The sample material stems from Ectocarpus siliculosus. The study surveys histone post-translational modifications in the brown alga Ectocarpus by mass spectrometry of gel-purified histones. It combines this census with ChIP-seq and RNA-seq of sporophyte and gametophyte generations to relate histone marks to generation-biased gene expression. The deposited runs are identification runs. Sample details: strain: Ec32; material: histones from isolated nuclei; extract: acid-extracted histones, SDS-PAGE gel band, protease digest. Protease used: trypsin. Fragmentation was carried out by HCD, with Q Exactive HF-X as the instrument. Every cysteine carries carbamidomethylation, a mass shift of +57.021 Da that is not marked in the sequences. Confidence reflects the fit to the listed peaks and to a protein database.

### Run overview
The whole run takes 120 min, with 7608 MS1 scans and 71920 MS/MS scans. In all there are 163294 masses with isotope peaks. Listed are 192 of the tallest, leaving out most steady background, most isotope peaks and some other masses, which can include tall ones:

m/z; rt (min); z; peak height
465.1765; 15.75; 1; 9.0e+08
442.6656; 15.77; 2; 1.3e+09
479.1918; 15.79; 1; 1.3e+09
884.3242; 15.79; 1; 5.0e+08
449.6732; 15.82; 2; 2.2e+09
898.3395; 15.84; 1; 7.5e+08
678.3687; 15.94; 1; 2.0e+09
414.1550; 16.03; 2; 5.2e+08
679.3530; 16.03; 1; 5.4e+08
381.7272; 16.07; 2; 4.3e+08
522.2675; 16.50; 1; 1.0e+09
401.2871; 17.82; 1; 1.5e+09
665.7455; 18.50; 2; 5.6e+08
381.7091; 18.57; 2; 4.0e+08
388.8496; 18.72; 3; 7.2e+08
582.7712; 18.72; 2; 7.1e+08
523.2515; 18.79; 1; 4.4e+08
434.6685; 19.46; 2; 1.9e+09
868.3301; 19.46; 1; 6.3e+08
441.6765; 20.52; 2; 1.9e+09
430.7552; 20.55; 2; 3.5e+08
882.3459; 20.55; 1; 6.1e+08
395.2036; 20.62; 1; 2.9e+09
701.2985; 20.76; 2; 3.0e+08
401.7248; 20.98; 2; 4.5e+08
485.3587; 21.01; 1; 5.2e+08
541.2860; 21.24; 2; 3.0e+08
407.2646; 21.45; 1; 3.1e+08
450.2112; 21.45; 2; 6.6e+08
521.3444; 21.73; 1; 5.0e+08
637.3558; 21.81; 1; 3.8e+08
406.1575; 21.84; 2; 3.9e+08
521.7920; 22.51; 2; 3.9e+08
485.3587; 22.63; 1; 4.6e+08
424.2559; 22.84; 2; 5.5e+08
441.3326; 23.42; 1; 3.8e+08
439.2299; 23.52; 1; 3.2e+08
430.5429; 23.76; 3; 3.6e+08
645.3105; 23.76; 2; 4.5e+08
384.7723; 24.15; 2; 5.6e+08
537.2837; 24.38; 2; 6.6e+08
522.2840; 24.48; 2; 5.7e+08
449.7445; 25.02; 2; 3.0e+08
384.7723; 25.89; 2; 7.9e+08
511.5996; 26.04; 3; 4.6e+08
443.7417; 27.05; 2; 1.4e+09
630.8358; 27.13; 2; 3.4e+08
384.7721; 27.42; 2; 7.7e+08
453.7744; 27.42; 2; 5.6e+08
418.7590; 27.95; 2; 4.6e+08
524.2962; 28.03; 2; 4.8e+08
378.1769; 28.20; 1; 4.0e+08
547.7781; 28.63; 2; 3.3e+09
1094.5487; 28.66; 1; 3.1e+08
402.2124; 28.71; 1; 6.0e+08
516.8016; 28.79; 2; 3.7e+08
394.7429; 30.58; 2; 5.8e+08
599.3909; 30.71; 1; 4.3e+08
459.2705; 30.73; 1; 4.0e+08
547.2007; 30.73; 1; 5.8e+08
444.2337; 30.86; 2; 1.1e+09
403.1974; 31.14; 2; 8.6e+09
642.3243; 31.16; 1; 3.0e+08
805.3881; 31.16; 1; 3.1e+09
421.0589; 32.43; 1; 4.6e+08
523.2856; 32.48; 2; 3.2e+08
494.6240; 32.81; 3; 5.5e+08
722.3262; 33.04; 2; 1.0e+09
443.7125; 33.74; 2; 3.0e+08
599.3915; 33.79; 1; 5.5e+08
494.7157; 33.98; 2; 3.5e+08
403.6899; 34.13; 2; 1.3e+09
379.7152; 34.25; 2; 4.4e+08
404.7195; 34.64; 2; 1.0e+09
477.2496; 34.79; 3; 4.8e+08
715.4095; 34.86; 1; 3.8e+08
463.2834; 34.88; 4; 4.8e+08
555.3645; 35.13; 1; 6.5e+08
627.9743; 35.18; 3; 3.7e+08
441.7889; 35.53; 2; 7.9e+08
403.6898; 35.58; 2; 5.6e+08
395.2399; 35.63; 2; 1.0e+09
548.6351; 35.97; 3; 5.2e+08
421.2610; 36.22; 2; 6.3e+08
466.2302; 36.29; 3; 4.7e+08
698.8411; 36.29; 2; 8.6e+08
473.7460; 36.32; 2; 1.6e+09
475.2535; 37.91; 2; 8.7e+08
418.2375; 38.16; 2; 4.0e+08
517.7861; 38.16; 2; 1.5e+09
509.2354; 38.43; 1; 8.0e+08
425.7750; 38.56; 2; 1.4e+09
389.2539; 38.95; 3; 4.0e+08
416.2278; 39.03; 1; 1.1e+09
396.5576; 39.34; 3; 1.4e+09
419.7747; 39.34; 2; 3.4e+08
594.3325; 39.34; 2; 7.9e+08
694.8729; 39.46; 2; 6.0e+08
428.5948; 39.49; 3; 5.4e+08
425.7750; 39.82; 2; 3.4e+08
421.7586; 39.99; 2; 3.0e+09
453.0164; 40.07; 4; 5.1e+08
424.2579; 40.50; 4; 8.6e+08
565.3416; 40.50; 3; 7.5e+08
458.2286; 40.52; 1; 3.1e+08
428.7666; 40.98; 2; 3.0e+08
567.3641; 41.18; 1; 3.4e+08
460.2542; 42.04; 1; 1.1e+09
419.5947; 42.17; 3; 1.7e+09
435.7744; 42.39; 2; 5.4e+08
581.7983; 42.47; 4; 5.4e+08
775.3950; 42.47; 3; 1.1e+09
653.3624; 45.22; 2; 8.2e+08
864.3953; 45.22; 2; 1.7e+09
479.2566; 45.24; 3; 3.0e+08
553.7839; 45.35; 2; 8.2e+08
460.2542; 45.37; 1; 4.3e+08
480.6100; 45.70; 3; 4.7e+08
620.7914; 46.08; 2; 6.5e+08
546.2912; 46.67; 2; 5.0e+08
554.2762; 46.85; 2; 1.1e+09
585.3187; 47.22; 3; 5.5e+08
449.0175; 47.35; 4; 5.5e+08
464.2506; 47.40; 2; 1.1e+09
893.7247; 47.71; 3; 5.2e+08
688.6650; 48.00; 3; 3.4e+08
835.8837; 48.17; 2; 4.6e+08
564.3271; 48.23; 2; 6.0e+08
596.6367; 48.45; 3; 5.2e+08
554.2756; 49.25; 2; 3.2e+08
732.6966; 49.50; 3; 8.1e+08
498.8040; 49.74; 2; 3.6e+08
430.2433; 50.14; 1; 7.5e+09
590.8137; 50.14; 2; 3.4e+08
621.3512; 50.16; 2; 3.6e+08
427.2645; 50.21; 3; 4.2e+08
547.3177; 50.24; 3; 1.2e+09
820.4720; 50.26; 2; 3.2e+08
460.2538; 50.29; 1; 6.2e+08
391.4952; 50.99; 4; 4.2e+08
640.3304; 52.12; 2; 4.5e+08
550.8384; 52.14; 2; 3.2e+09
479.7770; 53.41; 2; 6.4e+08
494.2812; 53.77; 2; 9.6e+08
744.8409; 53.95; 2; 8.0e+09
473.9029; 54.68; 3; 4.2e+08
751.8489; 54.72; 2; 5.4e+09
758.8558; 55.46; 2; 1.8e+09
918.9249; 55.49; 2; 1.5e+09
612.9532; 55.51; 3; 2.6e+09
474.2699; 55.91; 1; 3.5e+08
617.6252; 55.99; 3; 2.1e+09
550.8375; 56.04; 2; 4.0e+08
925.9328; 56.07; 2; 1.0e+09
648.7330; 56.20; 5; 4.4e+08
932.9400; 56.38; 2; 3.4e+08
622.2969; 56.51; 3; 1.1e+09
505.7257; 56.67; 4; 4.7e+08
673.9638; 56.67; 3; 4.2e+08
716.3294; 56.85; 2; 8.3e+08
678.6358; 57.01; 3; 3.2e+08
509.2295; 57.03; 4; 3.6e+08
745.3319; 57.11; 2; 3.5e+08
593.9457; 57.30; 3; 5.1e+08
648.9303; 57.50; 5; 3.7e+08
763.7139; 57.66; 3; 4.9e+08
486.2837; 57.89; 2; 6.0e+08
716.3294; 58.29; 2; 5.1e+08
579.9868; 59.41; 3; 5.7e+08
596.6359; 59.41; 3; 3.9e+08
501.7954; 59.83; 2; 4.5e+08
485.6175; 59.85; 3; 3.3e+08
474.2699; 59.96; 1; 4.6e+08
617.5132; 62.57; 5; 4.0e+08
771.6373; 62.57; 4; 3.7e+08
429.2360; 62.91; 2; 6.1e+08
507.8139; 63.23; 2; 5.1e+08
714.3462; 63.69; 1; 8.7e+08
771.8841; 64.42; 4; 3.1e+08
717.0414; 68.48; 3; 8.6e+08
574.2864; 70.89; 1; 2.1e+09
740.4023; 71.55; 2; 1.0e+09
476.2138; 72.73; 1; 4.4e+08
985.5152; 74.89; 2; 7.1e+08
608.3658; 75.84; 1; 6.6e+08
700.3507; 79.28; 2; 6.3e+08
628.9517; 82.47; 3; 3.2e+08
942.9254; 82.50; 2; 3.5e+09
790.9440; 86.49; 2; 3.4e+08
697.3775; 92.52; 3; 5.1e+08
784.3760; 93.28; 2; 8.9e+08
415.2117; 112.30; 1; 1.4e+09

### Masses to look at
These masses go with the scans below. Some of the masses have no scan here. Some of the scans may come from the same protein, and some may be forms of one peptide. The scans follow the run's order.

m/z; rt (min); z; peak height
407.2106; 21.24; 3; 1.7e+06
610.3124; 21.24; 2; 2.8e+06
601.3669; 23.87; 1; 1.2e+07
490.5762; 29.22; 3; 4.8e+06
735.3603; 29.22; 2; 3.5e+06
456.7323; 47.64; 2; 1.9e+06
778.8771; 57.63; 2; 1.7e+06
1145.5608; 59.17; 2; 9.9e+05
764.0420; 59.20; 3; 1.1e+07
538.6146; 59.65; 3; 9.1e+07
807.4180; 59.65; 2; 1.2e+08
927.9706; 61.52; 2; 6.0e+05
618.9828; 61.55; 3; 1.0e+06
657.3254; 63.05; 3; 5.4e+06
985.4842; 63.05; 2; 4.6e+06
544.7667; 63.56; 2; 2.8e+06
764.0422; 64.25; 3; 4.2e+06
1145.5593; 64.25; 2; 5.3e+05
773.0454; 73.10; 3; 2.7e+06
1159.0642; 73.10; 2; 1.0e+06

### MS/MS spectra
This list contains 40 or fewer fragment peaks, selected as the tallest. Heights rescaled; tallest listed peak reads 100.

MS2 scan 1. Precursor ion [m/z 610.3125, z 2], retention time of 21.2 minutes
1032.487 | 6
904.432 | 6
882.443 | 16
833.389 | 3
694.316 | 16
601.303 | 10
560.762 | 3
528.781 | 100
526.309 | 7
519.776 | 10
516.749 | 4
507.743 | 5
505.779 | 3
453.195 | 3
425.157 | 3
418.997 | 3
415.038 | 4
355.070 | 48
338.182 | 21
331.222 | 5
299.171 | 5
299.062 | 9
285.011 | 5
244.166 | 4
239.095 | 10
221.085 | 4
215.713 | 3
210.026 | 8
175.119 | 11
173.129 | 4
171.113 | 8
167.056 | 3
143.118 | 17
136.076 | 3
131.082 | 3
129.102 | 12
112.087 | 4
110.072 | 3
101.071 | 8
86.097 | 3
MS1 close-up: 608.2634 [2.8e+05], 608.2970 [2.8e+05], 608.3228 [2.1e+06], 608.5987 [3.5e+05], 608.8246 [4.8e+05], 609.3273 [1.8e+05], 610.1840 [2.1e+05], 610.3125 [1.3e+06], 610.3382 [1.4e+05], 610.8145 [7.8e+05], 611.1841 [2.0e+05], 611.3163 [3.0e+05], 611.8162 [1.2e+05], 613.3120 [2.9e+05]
Annotation: {"338.182": "y(2) +RY", "694.316": "y(6)", "171.113": "b(2) +AV", "299.171": "b(3) +Q", "526.309": "b(5) +AR", "882.443": "b(9)", "519.776": "b(10)(2+) +R", "833.389": "y(7)-17", "904.432": "y(8)-17", "1032.487": "y(9)-17", "516.749": "y(9)-17(2+)", "143.118": "a(2)", "601.303": "prec-18(2+)", "101.071": "imm Q", "112.087": "imm R-17", "136.076": "imm Y"}
Top hit: AVQARPSGDRY (confidence 0.99)
Protein: Ribulose bisphosphate carboxylase small subunit (rbcS, P24395)

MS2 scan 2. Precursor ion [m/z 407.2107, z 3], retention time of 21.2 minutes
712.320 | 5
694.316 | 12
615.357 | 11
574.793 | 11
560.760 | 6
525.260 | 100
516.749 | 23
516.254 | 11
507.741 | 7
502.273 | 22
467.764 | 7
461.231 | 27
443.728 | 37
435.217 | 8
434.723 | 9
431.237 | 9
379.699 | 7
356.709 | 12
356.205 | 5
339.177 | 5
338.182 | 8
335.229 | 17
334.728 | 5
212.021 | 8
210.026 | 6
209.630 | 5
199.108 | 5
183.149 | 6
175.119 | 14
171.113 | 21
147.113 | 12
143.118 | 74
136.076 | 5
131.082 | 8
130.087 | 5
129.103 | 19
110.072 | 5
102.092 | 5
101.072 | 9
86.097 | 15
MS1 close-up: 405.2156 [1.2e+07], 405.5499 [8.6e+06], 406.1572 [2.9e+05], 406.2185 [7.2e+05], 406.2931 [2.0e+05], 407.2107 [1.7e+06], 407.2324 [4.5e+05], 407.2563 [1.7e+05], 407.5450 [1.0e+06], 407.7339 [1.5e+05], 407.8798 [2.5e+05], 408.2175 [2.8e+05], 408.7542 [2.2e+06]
The same neutral mass as scan 1, at another charge and at about the same time. Shared peaks include that scan's b(2), y(2) and y(6).
Annotation: {"338.182": "y(2) +RY", "694.316": "y(6)", "461.231": "y(8)(2+) +AR", "525.260": "y(9)(2+) +Q", "574.793": "y(10)(2+) +V", "171.113": "b(2) +AV", "516.254": "y(9)-18(2+)", "516.749": "y(9)-17(2+)", "143.118": "a(2)", "356.205": "int. QAR", "101.072": "imm Q", "136.076": "imm Y"}
Top hit: AVQARPSGDRY (confidence 0.99)
Protein: Ribulose bisphosphate carboxylase small subunit (rbcS, P24395)

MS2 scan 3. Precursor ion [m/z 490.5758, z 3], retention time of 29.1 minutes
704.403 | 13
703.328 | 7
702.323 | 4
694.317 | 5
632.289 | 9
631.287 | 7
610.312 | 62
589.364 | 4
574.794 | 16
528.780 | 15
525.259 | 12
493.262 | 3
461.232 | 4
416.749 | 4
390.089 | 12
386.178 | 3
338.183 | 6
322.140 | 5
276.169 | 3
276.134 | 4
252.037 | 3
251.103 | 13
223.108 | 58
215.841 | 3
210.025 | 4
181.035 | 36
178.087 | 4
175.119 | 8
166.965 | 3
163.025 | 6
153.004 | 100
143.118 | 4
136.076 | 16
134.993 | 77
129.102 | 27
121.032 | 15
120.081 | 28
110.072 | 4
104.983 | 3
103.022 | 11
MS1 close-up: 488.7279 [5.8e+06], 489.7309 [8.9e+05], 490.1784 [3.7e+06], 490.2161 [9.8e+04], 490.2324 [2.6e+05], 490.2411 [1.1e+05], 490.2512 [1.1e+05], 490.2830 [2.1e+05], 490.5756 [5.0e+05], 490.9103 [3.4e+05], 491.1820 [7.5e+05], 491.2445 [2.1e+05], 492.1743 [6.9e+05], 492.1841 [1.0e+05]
Relative to scan 2, the neutral mass is about 250.10 Da heavier. Recurring here: scan 2's y(2), y(6), y(8)(2+), y(9)(2+) and y(10)(2+).
Annotation: {"338.183": "y(2) +RY", "694.317": "y(6)", "461.232": "y(8)(2+) +AR", "525.259": "y(9)(2+) +Q", "574.794": "y(10)(2+) +V", "610.312": "y(11)(2+) +A", "251.103": "b(2) +SY", "322.140": "b(3) +A", "223.108": "a(2)", "136.076": "imm Y"}
Top hit: SYAVQARPSGDRY (confidence 0.99)
Protein: Ribulose bisphosphate carboxylase small subunit (rbcS, P24395)

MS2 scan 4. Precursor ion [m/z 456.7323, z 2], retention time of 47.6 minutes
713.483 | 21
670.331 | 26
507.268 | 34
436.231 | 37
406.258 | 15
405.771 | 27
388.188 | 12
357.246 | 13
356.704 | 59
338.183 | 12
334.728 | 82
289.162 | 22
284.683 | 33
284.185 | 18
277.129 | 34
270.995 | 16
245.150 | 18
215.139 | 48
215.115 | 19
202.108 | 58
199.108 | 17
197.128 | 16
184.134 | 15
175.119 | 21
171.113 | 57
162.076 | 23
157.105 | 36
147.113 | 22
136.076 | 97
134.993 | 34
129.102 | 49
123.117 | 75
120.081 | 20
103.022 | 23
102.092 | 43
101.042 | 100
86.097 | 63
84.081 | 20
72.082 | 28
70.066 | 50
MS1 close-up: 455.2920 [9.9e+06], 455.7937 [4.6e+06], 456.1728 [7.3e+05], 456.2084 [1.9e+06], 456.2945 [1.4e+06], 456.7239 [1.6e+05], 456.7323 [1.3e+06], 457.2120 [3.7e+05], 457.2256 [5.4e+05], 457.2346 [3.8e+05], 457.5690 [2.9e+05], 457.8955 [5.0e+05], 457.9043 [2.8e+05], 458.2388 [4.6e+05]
Annotation: -
Top hit: unassigned

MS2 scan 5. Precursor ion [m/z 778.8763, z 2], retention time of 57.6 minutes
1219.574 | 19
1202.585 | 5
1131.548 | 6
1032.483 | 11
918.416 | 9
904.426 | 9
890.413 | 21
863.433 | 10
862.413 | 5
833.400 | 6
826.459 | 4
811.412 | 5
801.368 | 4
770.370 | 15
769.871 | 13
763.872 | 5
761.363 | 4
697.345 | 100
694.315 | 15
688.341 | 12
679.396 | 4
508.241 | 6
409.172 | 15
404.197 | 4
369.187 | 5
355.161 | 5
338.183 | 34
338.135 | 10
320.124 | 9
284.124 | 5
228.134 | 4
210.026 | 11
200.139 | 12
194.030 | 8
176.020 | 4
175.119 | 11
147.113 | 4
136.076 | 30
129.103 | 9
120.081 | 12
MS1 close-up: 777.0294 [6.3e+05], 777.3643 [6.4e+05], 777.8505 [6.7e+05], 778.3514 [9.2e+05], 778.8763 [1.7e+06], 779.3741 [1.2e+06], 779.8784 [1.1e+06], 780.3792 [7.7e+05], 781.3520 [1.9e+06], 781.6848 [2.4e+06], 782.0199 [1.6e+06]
Compared with scan 3, the neutral mass is about 87.03 Da heavier. Shared peaks include scan 3's y(2) and y(6). Shifted by that mass: scan 3's b(2) to 338.135 (b(3) here), b(3) to 409.172 (b(4) here).
Annotation: {"338.183": "y(2) +RY", "694.315": "y(6)", "338.135": "b(3) +SSY", "409.172": "b(4) +A", "508.241": "b(5) +V", "863.433": "b(8) +QAR", "1219.574": "b(12)", "688.341": "b(13)(2+) +R", "904.426": "y(8)-17", "1032.483": "y(9)-17", "1131.548": "y(10)-17", "1202.585": "y(11)-17", "320.124": "b(3)-18", "769.871": "prec-18(2+)", "770.370": "prec-17(2+)", "200.139": "int. VQ-28", "228.134": "int. VQ", "136.076": "imm Y"}
Top hit: SSYAVQARPSGDRY (confidence 0.90)
Protein: Ribulose bisphosphate carboxylase small subunit (rbcS, P24395)

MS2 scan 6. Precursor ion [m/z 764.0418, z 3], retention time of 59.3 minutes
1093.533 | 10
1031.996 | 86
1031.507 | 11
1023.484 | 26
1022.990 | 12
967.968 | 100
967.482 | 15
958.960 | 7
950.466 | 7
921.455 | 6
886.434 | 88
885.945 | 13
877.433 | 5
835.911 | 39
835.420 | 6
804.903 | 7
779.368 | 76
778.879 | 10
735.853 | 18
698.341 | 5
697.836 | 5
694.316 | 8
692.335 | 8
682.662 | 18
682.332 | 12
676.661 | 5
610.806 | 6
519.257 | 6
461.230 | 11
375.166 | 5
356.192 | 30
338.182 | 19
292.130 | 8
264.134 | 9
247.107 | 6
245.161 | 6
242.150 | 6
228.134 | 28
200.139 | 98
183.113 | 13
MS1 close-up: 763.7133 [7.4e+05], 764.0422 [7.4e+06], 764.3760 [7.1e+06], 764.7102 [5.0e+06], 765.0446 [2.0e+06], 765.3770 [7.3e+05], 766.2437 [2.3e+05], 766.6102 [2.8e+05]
Relative to scan 3, this peptide measures about 820.40 Da heavier. Recurring here: scan 3's y(2), y(6) and y(8)(2+).
Annotation: {"338.182": "y(2) +RY", "694.316": "y(6)", "921.455": "y(8) +AR", "461.230": "y(8)(2+)", "610.806": "y(11)(2+) +AVQ[Deamidated]", "692.335": "y(12)(2+) +Y", "735.853": "y(13)(2+) +S", "779.368": "y(14)(2+) +S", "835.911": "y(15)(2+) +I", "886.434": "y(16)(2+) +T", "967.968": "y(17)(2+) +Y", "1031.996": "y(18)(2+) +Q", "228.134": "b(2) +NI", "356.192": "b(3) +Q", "519.257": "b(4) +Y", "247.107": "y(4)-17(2+)", "877.433": "y(16)-18(2+)", "958.960": "y(17)-18(2+)", "1022.990": "y(18)-18(2+)", "1023.484": "y(18)-17(2+)", "200.139": "a(2)", "242.150": "int. IQ", "264.134": "int. QY-28", "292.130": "int. QY"}
Top hit: NIQYTISSYAVQ[Deamidated]ARPSGDRY (confidence 0.95)
Protein: Ribulose bisphosphate carboxylase small subunit (rbcS, P24395)

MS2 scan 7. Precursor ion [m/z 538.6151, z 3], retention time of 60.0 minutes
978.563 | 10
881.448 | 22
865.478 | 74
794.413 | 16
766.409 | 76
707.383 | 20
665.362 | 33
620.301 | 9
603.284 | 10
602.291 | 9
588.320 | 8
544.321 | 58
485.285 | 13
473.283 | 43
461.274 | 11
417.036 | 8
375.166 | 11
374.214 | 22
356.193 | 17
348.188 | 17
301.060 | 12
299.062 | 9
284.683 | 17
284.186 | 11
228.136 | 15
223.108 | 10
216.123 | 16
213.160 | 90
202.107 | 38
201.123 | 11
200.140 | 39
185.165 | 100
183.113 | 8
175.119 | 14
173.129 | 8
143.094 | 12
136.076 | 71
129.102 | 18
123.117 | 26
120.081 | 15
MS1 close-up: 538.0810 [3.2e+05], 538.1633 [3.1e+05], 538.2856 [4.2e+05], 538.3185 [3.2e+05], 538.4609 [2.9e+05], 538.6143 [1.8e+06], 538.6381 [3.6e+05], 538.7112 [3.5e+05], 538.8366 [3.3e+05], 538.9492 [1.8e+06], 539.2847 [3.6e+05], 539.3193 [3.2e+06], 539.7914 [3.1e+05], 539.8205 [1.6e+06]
Annotation: {"175.119": "y(1) +R", "374.214": "y(3) +QA", "473.283": "y(4) +V", "544.321": "y(5) +A", "707.383": "y(6) +Y", "794.413": "y(7) +S", "881.448": "y(8) +S", "228.136": "b(2) +NI", "356.193": "b(3) +Q", "620.301": "b(5) +YT", "602.291": "b(5)-18", "603.284": "b(5)-17", "200.140": "a(2)", "136.076": "imm Y"}
Top hit: NIQYTISSYAVQAR (confidence 0.99)
Protein: Ribulose bisphosphate carboxylase small subunit (rbcS, P24395)

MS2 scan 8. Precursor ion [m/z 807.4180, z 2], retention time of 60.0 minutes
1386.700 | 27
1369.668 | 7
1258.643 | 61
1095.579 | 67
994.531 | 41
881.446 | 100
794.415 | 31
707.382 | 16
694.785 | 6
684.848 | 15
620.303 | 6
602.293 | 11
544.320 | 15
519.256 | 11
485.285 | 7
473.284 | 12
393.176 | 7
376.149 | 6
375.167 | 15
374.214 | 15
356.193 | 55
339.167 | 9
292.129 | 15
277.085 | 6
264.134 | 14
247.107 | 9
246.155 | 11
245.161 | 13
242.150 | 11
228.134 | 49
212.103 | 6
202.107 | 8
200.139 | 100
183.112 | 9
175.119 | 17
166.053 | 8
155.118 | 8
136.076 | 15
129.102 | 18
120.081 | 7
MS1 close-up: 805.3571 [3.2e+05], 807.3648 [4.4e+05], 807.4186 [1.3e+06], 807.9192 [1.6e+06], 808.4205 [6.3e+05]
The same neutral mass as scan 7, in a different charge state and at about the same time. Recurring here: scan 7's b(5), y(1), y(3), y(4), y(5), y(6), y(7) and y(8).
Annotation: {"175.119": "y(1) +R", "246.155": "y(2) +A", "374.214": "y(3) +Q", "473.284": "y(4) +V", "544.320": "y(5) +A", "707.382": "y(6) +Y", "794.415": "y(7) +S", "881.446": "y(8) +S", "994.531": "y(9) +I", "1095.579": "y(10) +T", "1258.643": "y(11) +Y", "1386.700": "y(12) +Q", "228.134": "b(2) +NI", "356.193": "b(3) +Q", "519.256": "b(4) +Y", "620.303": "b(5) +T", "1369.668": "y(12)-17", "684.848": "y(12)-18(2+)", "339.167": "b(3)-17", "602.293": "b(5)-18", "200.139": "a(2)", "242.150": "int. IQ", "264.134": "int. QY-28", "292.129": "int. QY", "375.167": "int. QYT-18", "393.176": "int. QYT", "136.076": "imm Y"}
Top hit: NIQYTISSYAVQAR (confidence 0.99)
Protein: Ribulose bisphosphate carboxylase small subunit (rbcS, P24395)

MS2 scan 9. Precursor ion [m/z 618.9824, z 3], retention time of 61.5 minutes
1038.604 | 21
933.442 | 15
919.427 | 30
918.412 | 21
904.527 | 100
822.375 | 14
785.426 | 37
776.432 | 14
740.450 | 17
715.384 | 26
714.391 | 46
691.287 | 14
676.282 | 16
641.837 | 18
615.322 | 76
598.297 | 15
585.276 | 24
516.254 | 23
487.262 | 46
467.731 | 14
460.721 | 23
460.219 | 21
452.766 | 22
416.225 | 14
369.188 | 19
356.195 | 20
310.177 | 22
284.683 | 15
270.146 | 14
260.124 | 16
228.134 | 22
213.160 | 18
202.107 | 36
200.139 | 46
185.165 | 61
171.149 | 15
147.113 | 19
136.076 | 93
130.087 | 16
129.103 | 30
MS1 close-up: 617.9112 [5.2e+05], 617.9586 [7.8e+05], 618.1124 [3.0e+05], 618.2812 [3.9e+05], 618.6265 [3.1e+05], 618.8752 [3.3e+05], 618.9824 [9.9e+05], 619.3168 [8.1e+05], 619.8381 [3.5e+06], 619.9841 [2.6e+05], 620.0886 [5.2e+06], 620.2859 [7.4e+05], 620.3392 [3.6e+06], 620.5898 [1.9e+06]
Compared with scan 7, the neutral mass is about 241.10 Da heavier. The peaks in common include scan 7's b(2) and b(3). Moved by the same mass: that scan's y(1) to 416.225 (y(4) here), y(3) to 615.322 (y(6) here), y(4) to 714.391 (y(7) here), y(5) to 785.426 (y(8) here).
Annotation: {"260.124": "y(3) +PSG", "416.225": "y(4) +R", "487.262": "y(5) +A", "615.322": "y(6) +Q", "714.391": "y(7) +V", "785.426": "y(8) +A", "228.134": "b(2) +NI", "356.195": "b(3) +Q", "598.297": "y(6)-17", "715.384": "b(6)-18", "200.139": "a(2)", "136.076": "imm Y"}
Top hit: NIQYTISSYAVQARPSG (confidence 0.99)
Protein: Ribulose bisphosphate carboxylase small subunit (rbcS, P24395)

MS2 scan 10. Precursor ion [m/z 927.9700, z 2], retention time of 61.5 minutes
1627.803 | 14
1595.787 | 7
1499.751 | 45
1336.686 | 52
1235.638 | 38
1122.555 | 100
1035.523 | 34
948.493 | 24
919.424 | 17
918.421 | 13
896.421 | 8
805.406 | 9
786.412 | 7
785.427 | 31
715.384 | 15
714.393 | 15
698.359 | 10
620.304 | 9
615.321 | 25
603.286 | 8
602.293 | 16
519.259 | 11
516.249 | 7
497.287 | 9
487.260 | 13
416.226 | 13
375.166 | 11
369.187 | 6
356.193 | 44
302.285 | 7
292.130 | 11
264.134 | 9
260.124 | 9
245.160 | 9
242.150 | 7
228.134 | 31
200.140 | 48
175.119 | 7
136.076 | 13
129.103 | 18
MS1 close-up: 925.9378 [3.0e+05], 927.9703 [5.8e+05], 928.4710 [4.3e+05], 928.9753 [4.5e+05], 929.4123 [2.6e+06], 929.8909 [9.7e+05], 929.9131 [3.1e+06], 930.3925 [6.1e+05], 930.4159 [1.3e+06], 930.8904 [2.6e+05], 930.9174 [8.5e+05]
Same neutral mass as scan 9, at another charge and at about the same time. Recurring here: scan 9's b(2), b(3), y(3), y(4), y(5), y(6), y(7) and y(8).
Annotation: {"260.124": "y(3) +PSG", "416.226": "y(4) +R", "487.260": "y(5) +A", "615.321": "y(6) +Q", "714.393": "y(7) +V", "785.427": "y(8) +A", "948.493": "y(9) +Y", "1035.523": "y(10) +S", "1122.555": "y(11) +S", "1235.638": "y(12) +I", "1336.686": "y(13) +T", "1499.751": "y(14) +Y", "1627.803": "y(15) +Q", "228.134": "b(2) +NI", "356.193": "b(3) +Q", "519.259": "b(4) +Y", "620.304": "b(5) +T", "805.406": "y(15)-18(2+)", "602.293": "b(5)-18", "715.384": "b(6)-18", "200.140": "a(2)", "242.150": "int. IQ", "264.134": "int. QY-28", "292.130": "int. QY", "136.076": "imm Y"}
Top hit: NIQYTISSYAVQARPSG (confidence 0.99)
Protein: Ribulose bisphosphate carboxylase small subunit (rbcS, P24395)

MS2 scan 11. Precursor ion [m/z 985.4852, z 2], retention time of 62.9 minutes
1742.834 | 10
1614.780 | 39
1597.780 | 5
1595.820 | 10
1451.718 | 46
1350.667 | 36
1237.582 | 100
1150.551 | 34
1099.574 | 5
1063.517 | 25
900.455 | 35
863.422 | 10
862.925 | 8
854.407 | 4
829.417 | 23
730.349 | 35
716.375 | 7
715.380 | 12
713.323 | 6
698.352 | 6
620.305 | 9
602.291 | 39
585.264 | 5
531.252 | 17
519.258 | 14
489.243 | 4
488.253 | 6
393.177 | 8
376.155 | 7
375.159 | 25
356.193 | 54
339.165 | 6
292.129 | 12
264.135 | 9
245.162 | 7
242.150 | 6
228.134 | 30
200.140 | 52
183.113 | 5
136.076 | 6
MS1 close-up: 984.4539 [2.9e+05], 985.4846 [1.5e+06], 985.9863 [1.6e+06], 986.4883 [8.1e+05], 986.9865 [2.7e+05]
Against scan 10, the neutral mass is about 115.03 Da heavier. The peaks in common include that scan's b(2), b(3), b(4) and b(5). Shifted by that mass: that scan's y(4) to 531.252 (y(5) here), y(5) to 602.291 (y(6) here), y(6) to 730.349 (y(7) here), y(7) to 829.417 (y(8) here), y(8) to 900.455 (y(9) here).
Annotation: {"531.252": "y(5)", "602.291": "y(6) +A", "730.349": "y(7) +Q", "829.417": "y(8) +V", "900.455": "y(9) +A", "1063.517": "y(10) +Y", "1150.551": "y(11) +S", "1237.582": "y(12) +S", "1350.667": "y(13) +I", "1451.718": "y(14) +T", "1614.780": "y(15) +Y", "1742.834": "y(16) +Q", "228.134": "b(2) +NI", "356.193": "b(3) +Q", "519.258": "b(4) +Y", "620.305": "b(5) +T", "1595.820": "b(14)", "585.264": "y(6)-17", "713.323": "y(7)-17", "862.925": "y(16)-18(2+)", "339.165": "b(3)-17", "715.380": "b(6)-18", "200.140": "a(2)", "242.150": "int. IQ", "264.135": "int. QY-28", "292.129": "int. QY", "393.177": "int. QYT", "136.076": "imm Y", "863.422": "y(16)-18(2+) M+1"}
Top hit: NIQYTISSYAVQARPSGD (confidence 0.99)
Protein: Ribulose bisphosphate carboxylase small subunit (rbcS, P24395)

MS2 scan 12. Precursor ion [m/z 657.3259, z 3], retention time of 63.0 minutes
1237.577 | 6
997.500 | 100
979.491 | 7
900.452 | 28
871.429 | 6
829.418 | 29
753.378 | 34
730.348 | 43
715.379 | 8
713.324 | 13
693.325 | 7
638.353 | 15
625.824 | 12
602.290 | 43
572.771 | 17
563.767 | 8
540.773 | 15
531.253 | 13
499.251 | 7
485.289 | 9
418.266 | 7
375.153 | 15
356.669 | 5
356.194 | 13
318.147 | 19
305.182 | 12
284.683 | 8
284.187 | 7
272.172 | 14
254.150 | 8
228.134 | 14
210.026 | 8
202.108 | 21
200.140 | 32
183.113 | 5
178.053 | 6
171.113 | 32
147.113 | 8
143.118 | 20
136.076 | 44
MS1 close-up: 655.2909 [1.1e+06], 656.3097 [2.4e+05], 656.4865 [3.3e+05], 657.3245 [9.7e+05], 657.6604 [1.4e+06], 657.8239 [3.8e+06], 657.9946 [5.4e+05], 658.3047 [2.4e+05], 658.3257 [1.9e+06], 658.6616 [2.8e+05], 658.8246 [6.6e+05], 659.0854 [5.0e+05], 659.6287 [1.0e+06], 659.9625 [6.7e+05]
Same neutral mass as scan 11, in a different charge state and at about the same time. The peaks in common include scan 11's b(2), b(3), y(5), y(6), y(7), y(8), y(9) and y(12).
Annotation: {"375.153": "y(4)", "531.253": "y(5) +R", "602.290": "y(6) +A", "730.348": "y(7) +Q", "829.418": "y(8) +V", "900.452": "y(9) +A", "1237.577": "y(12) +SSY", "228.134": "b(2) +NI", "356.194": "b(3) +Q", "713.324": "y(7)-17", "356.669": "y(7)-18(2+)", "715.379": "b(6)-18", "200.140": "a(2)", "143.118": "int. AV-28", "171.113": "int. AV", "136.076": "imm Y"}
Top hit: NIQYTISSYAVQARPSGD (confidence 0.99)
Protein: Ribulose bisphosphate carboxylase small subunit (rbcS, P24395)

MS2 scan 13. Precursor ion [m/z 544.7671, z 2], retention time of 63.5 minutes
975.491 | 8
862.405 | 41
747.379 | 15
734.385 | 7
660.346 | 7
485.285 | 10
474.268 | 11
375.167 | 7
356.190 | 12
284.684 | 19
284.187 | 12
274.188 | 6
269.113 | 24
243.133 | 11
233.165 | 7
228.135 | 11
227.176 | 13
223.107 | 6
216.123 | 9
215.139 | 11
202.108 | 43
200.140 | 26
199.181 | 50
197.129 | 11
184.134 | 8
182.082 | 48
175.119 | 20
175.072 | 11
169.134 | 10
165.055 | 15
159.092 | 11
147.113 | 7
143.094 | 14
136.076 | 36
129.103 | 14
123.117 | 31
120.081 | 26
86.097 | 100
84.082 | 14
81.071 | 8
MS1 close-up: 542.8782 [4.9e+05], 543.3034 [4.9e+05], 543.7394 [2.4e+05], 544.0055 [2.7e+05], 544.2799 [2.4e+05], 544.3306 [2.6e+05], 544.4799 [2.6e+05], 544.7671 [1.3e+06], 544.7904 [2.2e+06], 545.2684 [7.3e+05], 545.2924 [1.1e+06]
Against scan 8, the neutral mass is about 525.30 Da lighter. The peaks in common include that scan's b(2) and b(3). Moved by the same mass: scan 8's y(6) to 182.082 (y(1) here), y(7) to 269.113 (y(2) here).
Annotation: {"182.082": "y(1) +Y", "269.113": "y(2) +S", "228.135": "b(2) +NI", "356.190": "b(3) +Q", "200.140": "a(2)", "86.097": "imm L/I", "136.076": "imm Y"}
Top hit: NIQYTISSY (confidence 0.95)
Protein: Ribulose bisphosphate carboxylase small subunit (rbcS, P24395)

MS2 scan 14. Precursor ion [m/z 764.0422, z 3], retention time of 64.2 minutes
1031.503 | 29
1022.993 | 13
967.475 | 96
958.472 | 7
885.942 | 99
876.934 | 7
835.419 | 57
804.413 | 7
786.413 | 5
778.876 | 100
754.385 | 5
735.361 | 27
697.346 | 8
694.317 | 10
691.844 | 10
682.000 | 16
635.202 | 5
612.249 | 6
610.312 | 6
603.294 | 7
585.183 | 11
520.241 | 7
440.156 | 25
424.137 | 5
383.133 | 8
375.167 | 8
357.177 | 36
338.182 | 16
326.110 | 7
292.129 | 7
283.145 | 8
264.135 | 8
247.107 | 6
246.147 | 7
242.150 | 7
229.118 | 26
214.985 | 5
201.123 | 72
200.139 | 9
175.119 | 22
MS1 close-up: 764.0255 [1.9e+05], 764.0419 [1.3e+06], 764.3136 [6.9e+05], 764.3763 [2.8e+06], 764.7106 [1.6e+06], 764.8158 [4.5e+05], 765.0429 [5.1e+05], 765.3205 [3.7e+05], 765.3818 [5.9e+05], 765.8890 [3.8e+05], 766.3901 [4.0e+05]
Against scan 3, this peptide measures about 820.40 Da heavier. The peaks in common include that scan's y(2), y(6) and y(11)(2+).
Annotation: {"338.182": "y(2) +RY", "694.317": "y(6)", "610.312": "y(11)(2+)", "691.844": "y(12)(2+) +Y", "735.361": "y(13)(2+) +S", "778.876": "y(14)(2+) +S", "835.419": "y(15)(2+) +I", "885.942": "y(16)(2+) +T", "967.475": "y(17)(2+) +Y", "1031.503": "y(18)(2+) +Q", "229.118": "b(2) +N[Deamidated]I", "357.177": "b(3) +Q", "520.241": "b(4) +Y", "247.107": "y(4)-17(2+)", "876.934": "y(16)-18(2+)", "958.472": "y(17)-18(2+)", "1022.993": "y(18)-17(2+)", "201.123": "a(2)", "242.150": "int. IQ", "264.135": "int. QY-28", "292.129": "int. QY"}
Top hit: N[Deamidated]IQYTISSYAVQARPSGDRY (confidence 0.98)
Protein: Ribulose bisphosphate carboxylase small subunit (rbcS, P24395)

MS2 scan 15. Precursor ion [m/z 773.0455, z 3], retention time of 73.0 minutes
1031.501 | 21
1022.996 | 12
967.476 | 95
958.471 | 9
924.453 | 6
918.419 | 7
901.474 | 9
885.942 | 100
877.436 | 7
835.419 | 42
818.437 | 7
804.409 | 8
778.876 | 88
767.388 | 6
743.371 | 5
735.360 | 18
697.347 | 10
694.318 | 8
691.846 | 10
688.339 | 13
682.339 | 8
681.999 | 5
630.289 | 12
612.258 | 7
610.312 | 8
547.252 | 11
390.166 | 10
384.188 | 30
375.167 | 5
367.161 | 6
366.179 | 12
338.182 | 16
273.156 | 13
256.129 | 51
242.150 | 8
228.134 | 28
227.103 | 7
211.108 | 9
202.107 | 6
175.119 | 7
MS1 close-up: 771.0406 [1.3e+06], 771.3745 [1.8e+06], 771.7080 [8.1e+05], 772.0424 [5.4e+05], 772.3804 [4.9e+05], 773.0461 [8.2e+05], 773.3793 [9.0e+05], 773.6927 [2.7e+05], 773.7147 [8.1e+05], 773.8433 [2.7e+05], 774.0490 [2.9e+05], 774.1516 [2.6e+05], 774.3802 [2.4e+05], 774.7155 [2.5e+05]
Relative to scan 14, the neutral mass is about 27.01 Da heavier. The peaks in common include scan 14's y(11)(2+), y(12)(2+), y(13)(2+), y(14)(2+), y(15)(2+), y(16)(2+), y(17)(2+) and y(18)(2+). Moved by the same mass: that scan's b(2) to 256.129, b(3) to 384.188, b(4) to 547.252.
Annotation: {"338.182": "y(2) +RY", "694.318": "y(6)", "610.312": "y(11)(2+)", "691.846": "y(12)(2+) +Y", "735.360": "y(13)(2+) +S", "778.876": "y(14)(2+) +S", "835.419": "y(15)(2+) +I", "885.942": "y(16)(2+) +T", "967.476": "y(17)(2+) +Y", "1031.501": "y(18)(2+) +Q", "256.129": "b(2) +[Formyl]-NI", "384.188": "b(3) +Q", "547.252": "b(4) +Y", "877.436": "y(16)-17(2+)", "958.471": "y(17)-18(2+)", "1022.996": "y(18)-17(2+)", "366.179": "b(3)-18", "367.161": "b(3)-17", "630.289": "b(5)-18", "743.371": "b(6)-18", "918.419": "b(8)-17", "924.453": "b(17)-17(2+)", "228.134": "a(2)", "242.150": "int. IQ"}
Top hit: [Formyl]-NIQYTISSYAVQARPSGDRY (confidence 0.75)
Protein: Ribulose bisphosphate carboxylase small subunit (rbcS, P24395), if the peptide is right

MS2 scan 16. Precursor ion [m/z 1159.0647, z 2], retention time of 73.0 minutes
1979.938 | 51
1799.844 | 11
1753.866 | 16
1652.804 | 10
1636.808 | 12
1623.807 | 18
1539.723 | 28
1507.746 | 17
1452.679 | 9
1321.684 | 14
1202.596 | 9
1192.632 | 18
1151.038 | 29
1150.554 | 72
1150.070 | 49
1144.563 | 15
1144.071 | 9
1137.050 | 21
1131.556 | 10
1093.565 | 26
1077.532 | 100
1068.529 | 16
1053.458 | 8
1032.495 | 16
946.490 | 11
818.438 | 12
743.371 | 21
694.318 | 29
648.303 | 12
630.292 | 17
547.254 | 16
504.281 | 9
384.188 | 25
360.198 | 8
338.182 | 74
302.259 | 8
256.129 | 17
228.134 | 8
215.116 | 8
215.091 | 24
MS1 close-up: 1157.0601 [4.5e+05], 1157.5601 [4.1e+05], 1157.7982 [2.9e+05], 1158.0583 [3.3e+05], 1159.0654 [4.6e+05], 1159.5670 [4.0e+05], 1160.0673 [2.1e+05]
Annotation: {"338.182": "y(2) +RY", "694.318": "y(6)", "256.129": "b(2) +[Formyl]-NI", "384.188": "b(3) +Q", "547.254": "b(4) +Y", "648.303": "b(5) +T", "1623.807": "b(14)", "1979.938": "b(18)", "1068.529": "b(19)(2+) +R", "1032.495": "y(9)-17", "1131.556": "y(10)-17", "1202.596": "y(11)-17", "1452.679": "y(13)-17", "1539.723": "y(14)-17", "1652.804": "y(15)-17", "1753.866": "y(16)-17", "630.292": "b(5)-18", "743.371": "b(6)-18", "228.134": "a(2)", "1150.070": "prec-18(2+)", "1150.554": "prec-17(2+)"}
Top hit: [Formyl]-NIQYTISSYAVQARPSGDRY (confidence 0.40)
Protein: Ribulose bisphosphate carboxylase small subunit (rbcS, P24395), if the peptide is right

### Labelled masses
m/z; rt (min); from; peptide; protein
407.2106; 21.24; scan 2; AVQARPSGDRY; rbcS
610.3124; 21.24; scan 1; AVQARPSGDRY; rbcS
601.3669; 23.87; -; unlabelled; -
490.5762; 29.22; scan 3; SYAVQARPSGDRY; rbcS
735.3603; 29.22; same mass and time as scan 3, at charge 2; SYAVQARPSGDRY; rbcS
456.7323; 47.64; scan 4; unlabelled; -
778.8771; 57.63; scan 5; SSYAVQARPSGDRY; rbcS
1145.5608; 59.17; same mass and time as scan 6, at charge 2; NIQYTISSYAVQ[Deamidated]ARPSGDRY; rbcS
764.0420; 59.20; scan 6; NIQYTISSYAVQ[Deamidated]ARPSGDRY; rbcS
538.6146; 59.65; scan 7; NIQYTISSYAVQAR; rbcS
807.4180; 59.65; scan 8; NIQYTISSYAVQAR; rbcS
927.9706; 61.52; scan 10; NIQYTISSYAVQARPSG; rbcS
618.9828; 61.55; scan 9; NIQYTISSYAVQARPSG; rbcS
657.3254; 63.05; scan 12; NIQYTISSYAVQARPSGD; rbcS
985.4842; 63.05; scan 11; NIQYTISSYAVQARPSGD; rbcS
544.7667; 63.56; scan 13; NIQYTISSY; rbcS
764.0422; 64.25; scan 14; N[Deamidated]IQYTISSYAVQARPSGDRY; rbcS
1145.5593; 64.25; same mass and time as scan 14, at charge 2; N[Deamidated]IQYTISSYAVQARPSGDRY; rbcS
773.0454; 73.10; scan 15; [Formyl]-NIQYTISSYAVQARPSGDRY (uncertain); rbcS, if the peptide is right
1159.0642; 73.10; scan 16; [Formyl]-NIQYTISSYAVQARPSGDRY (only a guess); rbcS, if the peptide is right

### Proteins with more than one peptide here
- Scans 1, 2, 3, 5, 6, 7, 8, 9, 10, 11, 12, 13 and 14: 8 peptides of Ribulose bisphosphate carboxylase small subunit (rbcS, P24395). These scans cover residues 120-139 of its 139 residues. Scans 15 and 16 may belong here too.